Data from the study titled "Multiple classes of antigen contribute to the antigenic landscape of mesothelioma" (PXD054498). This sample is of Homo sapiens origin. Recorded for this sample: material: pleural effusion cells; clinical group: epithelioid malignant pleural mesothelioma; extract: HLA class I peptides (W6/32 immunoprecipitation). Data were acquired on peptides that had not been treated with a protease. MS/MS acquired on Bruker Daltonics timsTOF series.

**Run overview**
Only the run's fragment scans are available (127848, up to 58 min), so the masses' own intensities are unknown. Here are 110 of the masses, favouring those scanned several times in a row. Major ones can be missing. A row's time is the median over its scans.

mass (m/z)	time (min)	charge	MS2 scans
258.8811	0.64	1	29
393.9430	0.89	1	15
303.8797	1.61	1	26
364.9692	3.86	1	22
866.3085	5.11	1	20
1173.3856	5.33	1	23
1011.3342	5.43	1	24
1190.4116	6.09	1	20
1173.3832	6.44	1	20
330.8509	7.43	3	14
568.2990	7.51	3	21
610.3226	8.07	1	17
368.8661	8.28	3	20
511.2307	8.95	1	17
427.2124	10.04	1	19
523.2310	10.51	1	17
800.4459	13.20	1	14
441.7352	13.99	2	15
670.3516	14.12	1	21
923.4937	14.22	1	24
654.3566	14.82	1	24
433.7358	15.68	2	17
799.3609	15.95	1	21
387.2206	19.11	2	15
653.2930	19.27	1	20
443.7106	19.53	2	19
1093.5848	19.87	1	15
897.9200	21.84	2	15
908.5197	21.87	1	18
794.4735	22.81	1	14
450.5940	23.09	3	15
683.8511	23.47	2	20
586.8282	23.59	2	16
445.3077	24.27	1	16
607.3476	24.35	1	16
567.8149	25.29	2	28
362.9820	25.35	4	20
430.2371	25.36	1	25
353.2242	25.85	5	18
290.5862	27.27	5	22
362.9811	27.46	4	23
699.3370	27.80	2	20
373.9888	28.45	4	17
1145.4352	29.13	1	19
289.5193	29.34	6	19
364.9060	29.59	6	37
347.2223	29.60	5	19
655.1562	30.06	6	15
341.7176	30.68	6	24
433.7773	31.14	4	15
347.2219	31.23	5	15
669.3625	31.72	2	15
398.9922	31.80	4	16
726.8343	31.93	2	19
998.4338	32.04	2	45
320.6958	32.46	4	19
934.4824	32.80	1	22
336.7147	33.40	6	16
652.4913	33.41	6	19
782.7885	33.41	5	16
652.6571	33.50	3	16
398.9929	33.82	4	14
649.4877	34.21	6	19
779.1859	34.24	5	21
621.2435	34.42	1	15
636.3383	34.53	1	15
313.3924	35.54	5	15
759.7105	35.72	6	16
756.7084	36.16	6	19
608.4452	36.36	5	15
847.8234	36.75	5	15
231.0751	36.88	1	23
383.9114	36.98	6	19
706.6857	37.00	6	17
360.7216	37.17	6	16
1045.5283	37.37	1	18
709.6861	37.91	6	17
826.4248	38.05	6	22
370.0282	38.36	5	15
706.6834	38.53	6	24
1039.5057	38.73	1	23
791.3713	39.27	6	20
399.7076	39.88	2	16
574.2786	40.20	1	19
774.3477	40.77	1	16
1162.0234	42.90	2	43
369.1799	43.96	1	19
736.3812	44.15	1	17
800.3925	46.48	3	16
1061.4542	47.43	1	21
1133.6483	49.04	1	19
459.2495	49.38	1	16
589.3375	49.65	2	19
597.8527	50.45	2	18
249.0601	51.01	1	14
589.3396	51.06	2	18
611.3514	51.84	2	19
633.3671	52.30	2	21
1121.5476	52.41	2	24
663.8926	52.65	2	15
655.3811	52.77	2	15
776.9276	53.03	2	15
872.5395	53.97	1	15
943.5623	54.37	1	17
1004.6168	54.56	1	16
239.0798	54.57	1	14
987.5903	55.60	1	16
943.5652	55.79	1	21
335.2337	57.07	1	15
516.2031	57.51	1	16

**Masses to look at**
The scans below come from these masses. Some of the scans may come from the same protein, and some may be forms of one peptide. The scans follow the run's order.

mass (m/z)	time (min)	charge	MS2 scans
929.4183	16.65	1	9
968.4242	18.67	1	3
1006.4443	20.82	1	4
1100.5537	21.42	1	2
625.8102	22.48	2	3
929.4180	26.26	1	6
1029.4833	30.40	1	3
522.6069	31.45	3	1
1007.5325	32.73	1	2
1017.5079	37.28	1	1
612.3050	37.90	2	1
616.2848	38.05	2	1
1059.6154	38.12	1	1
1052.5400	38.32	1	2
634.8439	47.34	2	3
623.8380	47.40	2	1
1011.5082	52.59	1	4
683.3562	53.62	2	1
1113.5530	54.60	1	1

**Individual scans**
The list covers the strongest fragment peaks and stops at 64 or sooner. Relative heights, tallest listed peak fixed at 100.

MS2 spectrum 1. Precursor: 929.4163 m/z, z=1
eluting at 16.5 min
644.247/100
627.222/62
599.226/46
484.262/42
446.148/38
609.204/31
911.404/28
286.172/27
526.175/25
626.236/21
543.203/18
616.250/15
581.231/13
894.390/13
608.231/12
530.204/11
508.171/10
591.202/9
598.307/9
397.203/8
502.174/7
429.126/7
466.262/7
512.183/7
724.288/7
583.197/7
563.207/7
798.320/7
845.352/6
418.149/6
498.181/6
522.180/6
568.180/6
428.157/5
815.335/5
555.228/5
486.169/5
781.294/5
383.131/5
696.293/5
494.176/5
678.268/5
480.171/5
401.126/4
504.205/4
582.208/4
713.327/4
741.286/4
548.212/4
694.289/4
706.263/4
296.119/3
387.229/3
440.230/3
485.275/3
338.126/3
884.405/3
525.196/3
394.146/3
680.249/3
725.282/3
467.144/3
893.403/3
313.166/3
Leading candidate: SEDNPTPGI (99%)
Interpreted peaks: 286.172 = y3, 387.229 = y4, 484.262 = y5, 598.307 = y6, 713.327 = y7, 446.148 = b4, 543.203 = b5, 644.247 = b6, 741.286 = b7, 798.320 = b8, 466.262 = y5-H2O, 696.293 = y7-NH3, 428.157 = b4-H2O, 429.126 = b4-NH3, 525.196 = b5-H2O, 526.175 = b5-NH3, 626.236 = b6-H2O, 627.222 = b6-NH3, 724.288 = b7-NH3, 781.294 = b8-NH3, 418.149 = a4, 616.250 = a6, 911.404 = p-H2O, 725.282 = b7-NH3 M+1

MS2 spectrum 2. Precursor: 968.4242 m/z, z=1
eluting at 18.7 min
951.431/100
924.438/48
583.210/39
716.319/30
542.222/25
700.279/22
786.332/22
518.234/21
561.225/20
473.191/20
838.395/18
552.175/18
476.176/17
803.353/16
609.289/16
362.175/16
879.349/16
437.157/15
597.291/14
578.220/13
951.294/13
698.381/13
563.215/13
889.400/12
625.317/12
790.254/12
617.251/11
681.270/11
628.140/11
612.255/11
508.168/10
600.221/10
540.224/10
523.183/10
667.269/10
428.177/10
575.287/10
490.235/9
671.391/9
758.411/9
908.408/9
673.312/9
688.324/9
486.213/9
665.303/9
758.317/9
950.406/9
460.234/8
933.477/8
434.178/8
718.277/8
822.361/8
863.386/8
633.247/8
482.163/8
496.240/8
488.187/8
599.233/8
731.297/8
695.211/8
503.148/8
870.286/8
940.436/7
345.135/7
Leading candidate: TENQSGVSF (99%)
Interpreted peaks: 496.240 = y5, 345.135 = b3, 473.191 = b4, 617.251 = b6, 716.319 = b7, 803.353 = b8, 542.222 = b5-H2O, 599.233 = b6-H2O, 600.221 = b6-NH3, 786.332 = b8-NH3, 688.324 = a7, 950.406 = p-H2O

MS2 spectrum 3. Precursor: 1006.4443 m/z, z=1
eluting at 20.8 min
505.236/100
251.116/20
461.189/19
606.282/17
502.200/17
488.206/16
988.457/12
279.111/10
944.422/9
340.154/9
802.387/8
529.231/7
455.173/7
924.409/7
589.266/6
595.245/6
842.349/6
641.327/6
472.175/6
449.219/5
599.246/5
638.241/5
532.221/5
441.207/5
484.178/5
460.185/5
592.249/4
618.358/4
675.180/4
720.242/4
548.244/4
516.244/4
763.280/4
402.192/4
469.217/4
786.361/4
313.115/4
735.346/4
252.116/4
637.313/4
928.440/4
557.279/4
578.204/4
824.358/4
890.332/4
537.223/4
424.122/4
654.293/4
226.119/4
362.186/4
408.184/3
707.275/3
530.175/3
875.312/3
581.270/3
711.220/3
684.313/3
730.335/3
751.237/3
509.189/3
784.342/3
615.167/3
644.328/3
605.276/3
Leading candidate: GEDVTPQNF (90%)
Interpreted peaks: 408.184 = y3, 505.236 = y4, 606.282 = y5, 488.206 = y4-NH3, 226.119 = int(PQ), 340.154 = int(PQN), 441.207 = int(TPQN)

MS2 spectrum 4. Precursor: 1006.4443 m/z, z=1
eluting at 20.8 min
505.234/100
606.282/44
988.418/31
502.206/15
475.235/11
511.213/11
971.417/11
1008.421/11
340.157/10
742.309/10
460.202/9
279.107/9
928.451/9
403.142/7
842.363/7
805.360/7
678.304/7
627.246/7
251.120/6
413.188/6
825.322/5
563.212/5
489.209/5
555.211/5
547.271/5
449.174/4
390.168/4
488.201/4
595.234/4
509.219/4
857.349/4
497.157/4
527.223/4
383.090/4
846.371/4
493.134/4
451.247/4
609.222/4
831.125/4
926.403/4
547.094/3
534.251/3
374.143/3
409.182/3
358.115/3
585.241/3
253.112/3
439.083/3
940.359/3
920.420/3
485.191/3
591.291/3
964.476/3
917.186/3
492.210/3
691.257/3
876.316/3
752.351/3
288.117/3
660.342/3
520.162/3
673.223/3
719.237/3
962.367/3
Leading candidate: GEDVTPQNF (90%)
Interpreted peaks: 505.234 = y4, 606.282 = y5, 502.206 = b5, 488.201 = y4-NH3, 988.418 = p-H2O, 340.157 = int(PQN)

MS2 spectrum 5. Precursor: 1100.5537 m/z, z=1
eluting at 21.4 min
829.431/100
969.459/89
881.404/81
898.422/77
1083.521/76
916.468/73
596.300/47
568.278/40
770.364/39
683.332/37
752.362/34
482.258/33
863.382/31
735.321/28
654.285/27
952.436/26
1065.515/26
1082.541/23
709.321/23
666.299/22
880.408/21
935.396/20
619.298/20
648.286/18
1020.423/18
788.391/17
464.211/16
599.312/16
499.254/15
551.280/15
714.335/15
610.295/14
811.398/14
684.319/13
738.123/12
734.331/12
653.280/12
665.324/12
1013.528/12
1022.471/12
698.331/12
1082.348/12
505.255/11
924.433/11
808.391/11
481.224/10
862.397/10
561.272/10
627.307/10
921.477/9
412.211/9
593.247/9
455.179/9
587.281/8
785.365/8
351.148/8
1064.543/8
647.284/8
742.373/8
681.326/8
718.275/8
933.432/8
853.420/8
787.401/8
Leading candidate: SPSPINSSQAL (99%)
Interpreted peaks: 505.255 = y5, 619.298 = y6, 829.431 = y8, 916.468 = y9, 1013.528 = y10, 482.258 = b5, 596.300 = b6, 683.332 = b7, 770.364 = b8, 898.422 = b9, 969.459 = b10, 665.324 = b7-H2O, 666.299 = b7-NH3, 880.408 = b9-H2O, 952.436 = b10-NH3, 742.373 = a8, 1082.541 = p-H2O, 1083.521 = p-NH3, 412.211 = int(SPIN), 499.254 = int(PINSS), 627.307 = int(PINSSQ)

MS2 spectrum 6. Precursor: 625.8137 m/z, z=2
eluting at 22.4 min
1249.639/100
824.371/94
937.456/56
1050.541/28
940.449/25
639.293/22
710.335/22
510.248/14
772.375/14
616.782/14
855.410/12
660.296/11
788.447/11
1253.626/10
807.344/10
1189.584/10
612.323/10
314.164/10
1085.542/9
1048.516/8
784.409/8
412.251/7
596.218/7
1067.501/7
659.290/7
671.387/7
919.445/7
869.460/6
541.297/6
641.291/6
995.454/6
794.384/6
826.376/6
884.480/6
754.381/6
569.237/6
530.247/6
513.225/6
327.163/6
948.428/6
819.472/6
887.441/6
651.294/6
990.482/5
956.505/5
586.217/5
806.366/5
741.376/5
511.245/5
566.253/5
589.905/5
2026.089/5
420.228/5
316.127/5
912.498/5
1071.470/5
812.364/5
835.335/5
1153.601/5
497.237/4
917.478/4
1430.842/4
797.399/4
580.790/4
Leading candidate: AEIINAEKSEF (99%)
Interpreted peaks: 510.248 = y4, 639.293 = y5, 710.335 = y6, 824.371 = y7, 937.456 = y8, 1050.541 = y9, 314.164 = b3, 541.297 = b5, 612.323 = b6, 741.376 = b7, 869.460 = b8, 956.505 = b9, 1085.542 = b10, 806.366 = y7-H2O, 807.344 = y7-NH3, 919.445 = y8-H2O, 1067.501 = b10-H2O, 412.251 = int(IINA), 511.245 = y4 M+1

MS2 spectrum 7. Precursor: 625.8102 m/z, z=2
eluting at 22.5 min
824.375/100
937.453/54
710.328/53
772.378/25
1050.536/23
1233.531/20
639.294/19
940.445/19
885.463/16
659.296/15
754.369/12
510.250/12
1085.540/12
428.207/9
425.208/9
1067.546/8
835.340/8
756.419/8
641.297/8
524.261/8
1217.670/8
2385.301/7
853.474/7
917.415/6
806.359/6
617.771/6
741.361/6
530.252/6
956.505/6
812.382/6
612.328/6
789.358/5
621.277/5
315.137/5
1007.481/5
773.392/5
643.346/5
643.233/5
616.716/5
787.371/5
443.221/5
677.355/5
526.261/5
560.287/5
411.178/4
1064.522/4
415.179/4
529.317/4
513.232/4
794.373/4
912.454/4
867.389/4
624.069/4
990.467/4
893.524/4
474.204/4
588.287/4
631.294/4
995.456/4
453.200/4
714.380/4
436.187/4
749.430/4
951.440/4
Same precursor as scan 6 and at about the same time. The peaks in common include that scan's b9, b10, y4, y5, y6, y7, y8 and y9.
Leading candidate: AEIINAEKSEF (99%)
Interpreted peaks: 510.250 = y4, 639.294 = y5, 710.328 = y6, 824.375 = y7, 937.453 = y8, 1050.536 = y9, 612.328 = b6, 741.361 = b7, 956.505 = b9, 1085.540 = b10, 621.277 = y5-H2O, 806.359 = y7-H2O, 524.261 = b5-NH3, 428.207 = int(INAE), 443.221 = int(NAEK)

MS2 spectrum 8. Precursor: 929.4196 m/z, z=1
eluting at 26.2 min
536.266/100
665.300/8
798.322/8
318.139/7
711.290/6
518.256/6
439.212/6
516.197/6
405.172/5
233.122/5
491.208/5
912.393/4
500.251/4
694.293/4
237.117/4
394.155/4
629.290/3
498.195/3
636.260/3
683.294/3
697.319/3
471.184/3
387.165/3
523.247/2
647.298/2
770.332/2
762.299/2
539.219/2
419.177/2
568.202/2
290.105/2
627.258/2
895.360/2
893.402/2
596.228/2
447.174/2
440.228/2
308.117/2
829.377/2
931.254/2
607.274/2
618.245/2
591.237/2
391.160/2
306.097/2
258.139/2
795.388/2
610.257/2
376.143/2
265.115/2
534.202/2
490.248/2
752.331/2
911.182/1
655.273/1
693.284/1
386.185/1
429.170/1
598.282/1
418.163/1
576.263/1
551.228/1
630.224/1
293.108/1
Leading candidate: TYEPYGSL (99%)
Interpreted peaks: 439.212 = y4, 536.266 = y5, 665.300 = y6, 265.115 = b2, 394.155 = b3, 491.208 = b4, 711.290 = b6, 798.322 = b7, 258.139 = y3-H2O, 518.256 = y5-H2O, 647.298 = y6-H2O, 636.260 = b5-H2O, 693.284 = b6-H2O, 237.117 = a2, 683.294 = a6, 770.332 = a7, 912.393 = p-NH3, 290.105 = int(YGS-H2O), 293.108 = int(YE), 308.117 = int(YGS), 318.139 = int(PYG), 405.172 = int(PYGS)

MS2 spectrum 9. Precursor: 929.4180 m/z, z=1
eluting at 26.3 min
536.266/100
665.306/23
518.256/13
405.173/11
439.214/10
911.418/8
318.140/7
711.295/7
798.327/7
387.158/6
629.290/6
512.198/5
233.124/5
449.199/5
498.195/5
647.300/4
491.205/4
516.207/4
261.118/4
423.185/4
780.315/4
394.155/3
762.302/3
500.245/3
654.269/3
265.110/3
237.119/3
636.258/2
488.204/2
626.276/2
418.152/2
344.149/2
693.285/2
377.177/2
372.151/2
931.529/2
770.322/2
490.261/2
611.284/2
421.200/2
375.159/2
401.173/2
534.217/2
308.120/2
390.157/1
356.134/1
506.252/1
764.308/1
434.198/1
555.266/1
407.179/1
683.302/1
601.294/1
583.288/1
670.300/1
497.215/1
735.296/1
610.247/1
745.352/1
Same precursor as scan 8 and at about the same time. The peaks in common include scan 8's b2, b3, b4, b6, b7, y4, y5 and y6.
Leading candidate: TYEPYGSL (99%)
Interpreted peaks: 439.214 = y4, 536.266 = y5, 665.306 = y6, 265.110 = b2, 394.155 = b3, 491.205 = b4, 654.269 = b5, 711.295 = b6, 798.327 = b7, 421.200 = y4-H2O, 518.256 = y5-H2O, 647.300 = y6-H2O, 636.258 = b5-H2O, 693.285 = b6-H2O, 780.315 = b7-H2O, 237.119 = a2, 626.276 = a5, 683.302 = a6, 770.322 = a7, 911.418 = p-H2O, 233.124 = int(PY-CO), 261.118 = int(PY), 308.120 = int(YGS), 318.140 = int(PYG), 372.151 = int(YEP-H2O), 390.157 = int(YEP), 405.173 = int(PYGS)

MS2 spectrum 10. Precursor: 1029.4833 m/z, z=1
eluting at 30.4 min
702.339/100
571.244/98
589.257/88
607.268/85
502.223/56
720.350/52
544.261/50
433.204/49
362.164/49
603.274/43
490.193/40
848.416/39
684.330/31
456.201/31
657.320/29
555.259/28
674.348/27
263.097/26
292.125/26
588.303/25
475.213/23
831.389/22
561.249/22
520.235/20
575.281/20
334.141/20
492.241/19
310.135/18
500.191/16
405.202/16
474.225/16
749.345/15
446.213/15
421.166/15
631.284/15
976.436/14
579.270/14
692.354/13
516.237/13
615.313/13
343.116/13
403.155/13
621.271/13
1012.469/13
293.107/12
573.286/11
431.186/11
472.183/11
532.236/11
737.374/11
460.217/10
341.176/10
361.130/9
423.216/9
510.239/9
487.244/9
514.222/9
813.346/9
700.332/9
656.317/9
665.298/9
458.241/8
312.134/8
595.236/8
Leading candidate: VFDASSIQY (99%)
Interpreted peaks: 310.135 = y2, 423.216 = y3, 510.239 = y4, 362.164 = b3, 433.204 = b4, 520.235 = b5, 607.268 = b6, 720.350 = b7, 848.416 = b8, 292.125 = y2-H2O, 492.241 = y4-H2O, 579.270 = y5-H2O, 502.223 = b5-H2O, 589.257 = b6-H2O, 702.339 = b7-H2O, 831.389 = b8-NH3, 692.354 = a7, 1012.469 = p-NH3, 263.097 = int(FD), 334.141 = int(FDA), 361.130 = int(DASS), 421.166 = int(FDAS)

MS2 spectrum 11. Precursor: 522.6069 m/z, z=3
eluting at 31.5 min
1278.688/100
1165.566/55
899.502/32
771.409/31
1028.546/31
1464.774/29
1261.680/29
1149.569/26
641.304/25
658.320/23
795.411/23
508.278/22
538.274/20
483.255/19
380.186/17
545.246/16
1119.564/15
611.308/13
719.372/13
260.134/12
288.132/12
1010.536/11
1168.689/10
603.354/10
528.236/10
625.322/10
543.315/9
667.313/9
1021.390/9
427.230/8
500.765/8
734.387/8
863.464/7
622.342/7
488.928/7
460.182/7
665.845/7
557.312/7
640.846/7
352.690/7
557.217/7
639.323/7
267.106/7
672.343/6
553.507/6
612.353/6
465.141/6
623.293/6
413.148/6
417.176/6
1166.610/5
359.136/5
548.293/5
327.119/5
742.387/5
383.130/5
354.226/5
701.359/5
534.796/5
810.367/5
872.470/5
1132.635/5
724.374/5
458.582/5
Leading candidate: TWLHEKILQNHF (99%)
Interpreted peaks: 545.246 = y4, 658.320 = y5, 771.409 = y6, 899.502 = y7, 1028.546 = y8, 1278.688 = y10, 1464.774 = y11, 488.928 = y11 3+, 288.132 = b2, 538.274 = b4, 667.313 = b5, 795.411 = b6, 641.304 = y5-NH3, 1010.536 = y8-H2O, 1261.680 = y10-NH3, 724.374 = y11-NH3 2+, 260.134 = a2, 639.323 = a5, 267.106 = int(HE), 380.186 = int(LHE), 508.278 = int(LHEK)

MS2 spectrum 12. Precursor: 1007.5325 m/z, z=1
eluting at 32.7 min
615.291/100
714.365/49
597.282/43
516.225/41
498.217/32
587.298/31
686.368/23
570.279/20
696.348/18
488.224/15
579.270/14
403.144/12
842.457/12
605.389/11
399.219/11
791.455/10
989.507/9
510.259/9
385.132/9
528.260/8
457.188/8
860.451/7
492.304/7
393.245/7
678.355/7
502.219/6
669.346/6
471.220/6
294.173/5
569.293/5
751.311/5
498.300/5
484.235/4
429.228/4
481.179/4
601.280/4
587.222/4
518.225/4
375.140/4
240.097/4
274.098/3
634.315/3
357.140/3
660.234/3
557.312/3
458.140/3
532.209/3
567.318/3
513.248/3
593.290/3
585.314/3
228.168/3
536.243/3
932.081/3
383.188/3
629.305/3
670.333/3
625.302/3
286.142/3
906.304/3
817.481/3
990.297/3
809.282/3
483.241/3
Leading candidate: SEGELVVKF (99%)
Interpreted peaks: 294.173 = y2, 393.245 = y3, 492.304 = y4, 605.389 = y5, 791.455 = y7, 274.098 = b3, 403.144 = b4, 516.225 = b5, 615.291 = b6, 714.365 = b7, 842.457 = b8, 385.132 = b4-H2O, 498.217 = b5-H2O, 597.282 = b6-H2O, 696.348 = b7-H2O, 488.224 = a5, 587.298 = a6, 686.368 = a7, 989.507 = p-H2O, 228.168 = int(VK), 399.219 = int(GELV)

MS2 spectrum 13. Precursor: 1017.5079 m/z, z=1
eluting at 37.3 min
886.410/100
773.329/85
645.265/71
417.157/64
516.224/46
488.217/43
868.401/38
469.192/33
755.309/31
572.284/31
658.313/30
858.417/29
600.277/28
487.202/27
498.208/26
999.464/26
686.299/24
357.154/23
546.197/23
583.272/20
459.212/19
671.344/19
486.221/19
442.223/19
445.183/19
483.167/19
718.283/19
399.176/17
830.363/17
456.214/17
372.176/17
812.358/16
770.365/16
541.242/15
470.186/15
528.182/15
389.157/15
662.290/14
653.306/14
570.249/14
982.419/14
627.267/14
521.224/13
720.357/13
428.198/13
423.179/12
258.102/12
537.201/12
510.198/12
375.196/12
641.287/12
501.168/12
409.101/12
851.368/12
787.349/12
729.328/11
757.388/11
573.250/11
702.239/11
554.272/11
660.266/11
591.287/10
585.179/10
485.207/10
Leading candidate: SEAEVEQLL (99%)
Interpreted peaks: 417.157 = b4, 516.224 = b5, 645.265 = b6, 773.329 = b7, 886.410 = b8, 755.309 = b7-H2O, 868.401 = b8-H2O, 389.157 = a4, 858.417 = a8, 486.221 = int(EVEQ)
Probably co-isolated: EEIDLETGI, 1+, precursor 1018.49. Ions: 372.176 = b3, 487.202 = b4, 600.277 = b5, 729.328 = b6, 830.363 = b7

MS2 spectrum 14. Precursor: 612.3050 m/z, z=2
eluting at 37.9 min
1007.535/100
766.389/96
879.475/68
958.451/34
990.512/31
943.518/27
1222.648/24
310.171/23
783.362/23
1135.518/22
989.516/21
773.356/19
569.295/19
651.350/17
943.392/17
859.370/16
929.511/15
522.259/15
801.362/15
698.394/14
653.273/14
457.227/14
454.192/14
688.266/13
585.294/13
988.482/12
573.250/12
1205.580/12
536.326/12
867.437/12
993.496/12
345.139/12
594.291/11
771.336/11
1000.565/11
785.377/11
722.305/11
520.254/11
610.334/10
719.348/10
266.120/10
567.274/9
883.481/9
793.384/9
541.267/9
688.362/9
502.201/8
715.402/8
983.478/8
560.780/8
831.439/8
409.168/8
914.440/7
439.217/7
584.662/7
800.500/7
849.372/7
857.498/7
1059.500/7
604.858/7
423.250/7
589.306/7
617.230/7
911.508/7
Leading candidate: SEQLDDILKY (99%)
Interpreted peaks: 310.171 = y2, 423.250 = y3, 536.326 = y4, 651.350 = y5, 766.389 = y6, 879.475 = y7, 1007.535 = y8, 345.139 = b3, 573.250 = b5, 688.266 = b6, 801.362 = b7, 914.440 = b8, 989.516 = y8-H2O, 990.512 = y8-NH3, 783.362 = b7-H2O, 773.356 = a7, 457.227 = int(LDDI)

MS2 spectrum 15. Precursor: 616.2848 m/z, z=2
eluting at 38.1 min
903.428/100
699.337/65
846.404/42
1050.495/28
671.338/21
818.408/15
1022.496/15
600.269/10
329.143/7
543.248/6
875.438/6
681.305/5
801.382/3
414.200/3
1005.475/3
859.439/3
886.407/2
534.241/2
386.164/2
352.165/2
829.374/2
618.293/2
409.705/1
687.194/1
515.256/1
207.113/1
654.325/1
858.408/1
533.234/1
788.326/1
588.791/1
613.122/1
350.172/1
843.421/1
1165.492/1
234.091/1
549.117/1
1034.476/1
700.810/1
Leading candidate: RQEEGVFGFY (99%)
Interpreted peaks: 329.143 = y2, 386.164 = y3, 533.234 = y4, 414.200 = b3, 543.248 = b4, 600.269 = b5, 699.337 = b6, 350.172 = b6 2+, 846.404 = b7, 903.428 = b8, 1050.495 = b9, 829.374 = b7-NH3, 886.407 = b8-NH3, 515.256 = a4, 671.338 = a6, 818.408 = a7, 875.438 = a8, 1022.496 = a9, 352.165 = int(FGF)

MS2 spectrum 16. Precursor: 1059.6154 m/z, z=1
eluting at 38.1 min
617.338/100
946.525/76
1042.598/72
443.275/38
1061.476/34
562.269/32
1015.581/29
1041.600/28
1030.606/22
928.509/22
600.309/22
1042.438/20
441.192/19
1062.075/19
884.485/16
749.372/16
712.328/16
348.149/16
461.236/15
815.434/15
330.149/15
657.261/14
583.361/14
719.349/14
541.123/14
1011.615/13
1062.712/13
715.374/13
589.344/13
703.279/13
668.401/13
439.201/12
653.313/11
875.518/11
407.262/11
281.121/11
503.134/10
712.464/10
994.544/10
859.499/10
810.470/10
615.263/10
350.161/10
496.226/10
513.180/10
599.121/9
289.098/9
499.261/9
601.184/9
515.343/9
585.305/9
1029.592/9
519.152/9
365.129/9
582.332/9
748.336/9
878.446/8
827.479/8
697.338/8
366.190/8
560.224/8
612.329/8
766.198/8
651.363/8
Leading candidate: SPYLRPLTL (99%)
Interpreted peaks: 443.275 = y4, 712.464 = y6, 875.518 = y7, 348.149 = b3, 461.236 = b4, 617.338 = b5, 827.479 = b7, 928.509 = b8, 582.332 = y5-NH3, 600.309 = b5-NH3, 697.338 = b6-NH3, 589.344 = a5, 1041.600 = p-H2O, 1042.598 = p-NH3

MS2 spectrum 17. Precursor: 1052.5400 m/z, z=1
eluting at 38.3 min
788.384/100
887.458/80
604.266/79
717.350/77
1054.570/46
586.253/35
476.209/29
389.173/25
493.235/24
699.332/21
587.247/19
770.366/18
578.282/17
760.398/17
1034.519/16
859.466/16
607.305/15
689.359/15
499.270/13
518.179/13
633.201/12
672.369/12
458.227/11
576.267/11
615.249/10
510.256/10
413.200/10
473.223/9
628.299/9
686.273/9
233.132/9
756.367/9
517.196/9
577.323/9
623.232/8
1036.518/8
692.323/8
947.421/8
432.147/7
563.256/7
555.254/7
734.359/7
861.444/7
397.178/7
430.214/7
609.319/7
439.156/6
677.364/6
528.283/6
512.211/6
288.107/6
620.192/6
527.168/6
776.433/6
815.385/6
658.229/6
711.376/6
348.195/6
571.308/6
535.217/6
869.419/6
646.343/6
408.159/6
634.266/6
Leading candidate: PYQSQIAVF (99%)
Interpreted peaks: 577.323 = y5, 389.173 = b3, 476.209 = b4, 604.266 = b5, 717.350 = b6, 788.384 = b7, 887.458 = b8, 646.343 = y6-H2O, 586.253 = b5-H2O, 699.332 = b6-H2O, 770.366 = b7-H2O, 576.267 = a5, 689.359 = a6, 760.398 = a7, 859.466 = a8, 1034.519 = p-H2O, 587.247 = b5-H2O M+1

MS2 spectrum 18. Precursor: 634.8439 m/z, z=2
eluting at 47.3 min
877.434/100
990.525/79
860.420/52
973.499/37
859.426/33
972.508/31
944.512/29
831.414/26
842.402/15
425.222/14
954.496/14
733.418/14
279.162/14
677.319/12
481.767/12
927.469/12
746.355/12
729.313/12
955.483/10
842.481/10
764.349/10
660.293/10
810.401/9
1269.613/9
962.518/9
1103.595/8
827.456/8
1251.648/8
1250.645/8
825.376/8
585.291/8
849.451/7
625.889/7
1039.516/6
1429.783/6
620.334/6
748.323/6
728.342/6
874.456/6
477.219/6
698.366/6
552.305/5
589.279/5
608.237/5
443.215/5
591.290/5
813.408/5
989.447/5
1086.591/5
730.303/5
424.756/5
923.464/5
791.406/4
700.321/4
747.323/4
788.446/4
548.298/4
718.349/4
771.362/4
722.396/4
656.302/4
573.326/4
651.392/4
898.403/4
Leading candidate: QEGKYASIILF (99%)
Interpreted peaks: 279.162 = y2, 443.215 = b4, 677.319 = b6, 764.349 = b7, 877.434 = b8, 990.525 = b9, 1103.595 = b10, 552.305 = b10 2+, 660.293 = b6-NH3, 746.355 = b7-H2O, 747.323 = b7-NH3, 859.426 = b8-H2O, 860.420 = b8-NH3, 972.508 = b9-H2O, 973.499 = b9-NH3, 1086.591 = b10-NH3, 962.518 = a9

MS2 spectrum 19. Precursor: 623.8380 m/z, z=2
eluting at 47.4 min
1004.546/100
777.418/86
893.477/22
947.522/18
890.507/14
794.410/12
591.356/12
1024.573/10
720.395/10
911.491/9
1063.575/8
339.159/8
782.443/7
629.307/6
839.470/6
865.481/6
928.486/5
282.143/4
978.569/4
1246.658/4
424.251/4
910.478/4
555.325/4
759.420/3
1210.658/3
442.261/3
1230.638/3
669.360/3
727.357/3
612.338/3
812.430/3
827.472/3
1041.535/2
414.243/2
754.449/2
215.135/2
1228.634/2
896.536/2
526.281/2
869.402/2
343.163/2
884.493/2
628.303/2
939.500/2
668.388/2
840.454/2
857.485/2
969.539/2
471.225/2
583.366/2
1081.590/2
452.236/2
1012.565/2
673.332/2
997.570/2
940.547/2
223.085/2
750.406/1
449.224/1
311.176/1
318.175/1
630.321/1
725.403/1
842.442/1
Leading candidate: ELGGLGERVLGF (99%)
Interpreted peaks: 591.356 = y5, 720.395 = y6, 777.418 = y7, 890.507 = y8, 947.522 = y9, 1004.546 = y10, 812.430 = b8, 911.491 = b9, 1024.573 = b10, 1081.590 = b11, 318.175 = y3-H2O, 282.143 = b3-H2O, 339.159 = b4-H2O, 794.410 = b8-H2O, 893.477 = b9-H2O, 1063.575 = b11-H2O, 215.135 = a2, 1246.658 = p

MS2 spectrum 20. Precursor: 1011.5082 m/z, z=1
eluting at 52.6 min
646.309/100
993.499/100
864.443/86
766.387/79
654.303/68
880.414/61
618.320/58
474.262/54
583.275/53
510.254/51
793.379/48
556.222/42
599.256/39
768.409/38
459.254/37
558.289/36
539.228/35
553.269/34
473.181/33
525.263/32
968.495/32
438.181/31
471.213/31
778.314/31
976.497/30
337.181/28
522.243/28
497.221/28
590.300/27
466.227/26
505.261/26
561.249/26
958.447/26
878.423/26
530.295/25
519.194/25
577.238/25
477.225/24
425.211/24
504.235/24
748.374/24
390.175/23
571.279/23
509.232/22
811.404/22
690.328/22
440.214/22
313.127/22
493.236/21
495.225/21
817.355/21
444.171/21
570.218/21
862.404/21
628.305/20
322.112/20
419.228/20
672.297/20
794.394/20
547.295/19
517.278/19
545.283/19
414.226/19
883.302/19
Leading candidate: FPIGSSGFSL (95%)
Interpreted peaks: 510.254 = y5, 654.303 = y7, 864.443 = y9, 646.309 = b7, 793.379 = b8, 880.414 = b9, 571.279 = b6-H2O, 628.305 = b7-H2O, 862.404 = b9-H2O, 618.320 = a7, 993.499 = p-H2O, 794.394 = b8 M+1

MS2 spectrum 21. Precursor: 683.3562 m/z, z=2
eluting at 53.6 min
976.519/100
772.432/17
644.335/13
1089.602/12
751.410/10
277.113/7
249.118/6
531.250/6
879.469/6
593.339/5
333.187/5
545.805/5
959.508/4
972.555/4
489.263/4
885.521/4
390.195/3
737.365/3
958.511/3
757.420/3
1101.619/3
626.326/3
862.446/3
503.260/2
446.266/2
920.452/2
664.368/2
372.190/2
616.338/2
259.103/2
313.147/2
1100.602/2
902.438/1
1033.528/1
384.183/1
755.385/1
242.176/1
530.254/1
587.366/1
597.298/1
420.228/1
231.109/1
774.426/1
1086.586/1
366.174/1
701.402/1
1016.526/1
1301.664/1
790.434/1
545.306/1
Leading candidate: EFLPQSAFLKW (99%)
Interpreted peaks: 333.187 = y2, 446.266 = y3, 593.339 = y4, 664.368 = y5, 751.410 = y6, 879.469 = y7, 976.519 = y8, 1089.602 = y9, 545.306 = y9 2+, 277.113 = b2, 390.195 = b3, 920.452 = b8, 1033.528 = b9, 862.446 = y7-NH3, 958.511 = y8-H2O, 959.508 = y8-NH3, 259.103 = b2-H2O, 372.190 = b3-H2O, 597.298 = b5-H2O, 902.438 = b8-H2O, 249.118 = a2, 313.147 = int(PQS), 384.183 = int(PQSA), 531.250 = int(PQSAF), 644.335 = int(PQSAFL)
Probably co-isolated: VYQSLANLIRW, 2+, precursor 681.88. Ions: 587.366 = y4, 701.402 = y5, 772.432 = y6, 885.521 = y7, 972.555 = y8, 1100.602 = y9

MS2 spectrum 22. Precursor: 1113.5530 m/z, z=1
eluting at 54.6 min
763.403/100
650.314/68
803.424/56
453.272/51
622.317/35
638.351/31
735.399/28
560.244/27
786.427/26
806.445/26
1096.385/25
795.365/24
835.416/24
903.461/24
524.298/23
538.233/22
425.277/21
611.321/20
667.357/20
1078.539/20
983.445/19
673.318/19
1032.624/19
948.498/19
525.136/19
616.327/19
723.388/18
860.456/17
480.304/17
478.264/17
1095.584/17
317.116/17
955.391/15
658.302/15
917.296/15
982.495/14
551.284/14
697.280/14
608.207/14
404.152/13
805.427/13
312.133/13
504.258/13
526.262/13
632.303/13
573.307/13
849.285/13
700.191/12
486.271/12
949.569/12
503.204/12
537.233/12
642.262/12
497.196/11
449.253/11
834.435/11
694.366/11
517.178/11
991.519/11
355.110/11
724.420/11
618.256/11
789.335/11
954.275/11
Leading candidate: YFPELIANF (99%)
Interpreted peaks: 803.424 = y7, 537.233 = b4, 650.314 = b5, 763.403 = b6, 834.435 = b7, 632.303 = b5-H2O, 622.317 = a5, 735.399 = a6, 806.445 = a7, 453.272 = int(PELI), 524.298 = int(PELIA), 638.351 = int(PELIAN)

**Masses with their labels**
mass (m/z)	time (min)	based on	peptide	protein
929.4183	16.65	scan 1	SEDNPTPGI	LGMN
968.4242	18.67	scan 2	TENQSGVSF	ATP1A1
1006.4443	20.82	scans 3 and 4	GEDVTPQNF	LGMN
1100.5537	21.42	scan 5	SPSPINSSQAL	NUP153
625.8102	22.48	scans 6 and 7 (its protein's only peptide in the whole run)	AEIINAEKSEF	PPM1M (rests on one peptide)
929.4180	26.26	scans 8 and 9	TYEPYGSL	IFI44
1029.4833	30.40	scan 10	VFDASSIQY	IFI44
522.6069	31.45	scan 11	TWLHEKILQNHF	IFI44
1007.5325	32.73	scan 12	SEGELVVKF	INPP5D
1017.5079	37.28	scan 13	SEAEVEQLL	LGMN
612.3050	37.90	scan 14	SEQLDDILKY	ATP1A1
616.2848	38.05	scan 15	RQEEGVFGFY	SLC25A46
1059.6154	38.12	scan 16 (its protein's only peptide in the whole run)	SPYLRPLTL	NUDT14 (rests on one peptide)
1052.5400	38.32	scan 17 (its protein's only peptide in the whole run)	PYQSQIAVF	RAD17 (rests on one peptide)
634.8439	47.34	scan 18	QEGKYASIILF	IFI44
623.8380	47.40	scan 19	ELGGLGERVLGF	ATP1A1 (or a close relative)
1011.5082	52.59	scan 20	FPIGSSGFSL	NUP153
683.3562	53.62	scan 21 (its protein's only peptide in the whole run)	EFLPQSAFLKW	LIPA (rests on one peptide)
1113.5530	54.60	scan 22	YFPELIANF	SLC25A46

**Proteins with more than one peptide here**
- Scans 1, 3, 4 and 13: 3 peptides of Legumain (LGMN, Q99538). These scans cover residues 77-85, 105-113 and 359-367 of its 433 residues.
- Scans 2, 14 and 19: 3 peptides of Sodium/potassium-transporting ATPase subunit alpha-1 (ATP1A1, P05023). These scans cover residues 403-411, 544-555 and 675-684 of its 1023 residues. 1 of the peptides could also come from a close relative.
- Scans 5 and 20: 2 peptides of Nuclear pore complex protein Nup153 (NUP153, P49790). These scans cover residues 156-165 and 498-508 of its 1475 residues.
- Scans 8, 9, 10, 11 and 18: 4 peptides of Interferon-induced protein 44 (IFI44, Q8TCB0). These scans cover residues 8-19, 70-80, 176-183 and 310-318 of its 444 residues.
- Scans 15 and 22: 2 peptides of Mitochondrial outer membrane protein SLC25A46 (SLC25A46, Q96AG3). These scans cover residues 313-321 and 377-386 of its 418 residues.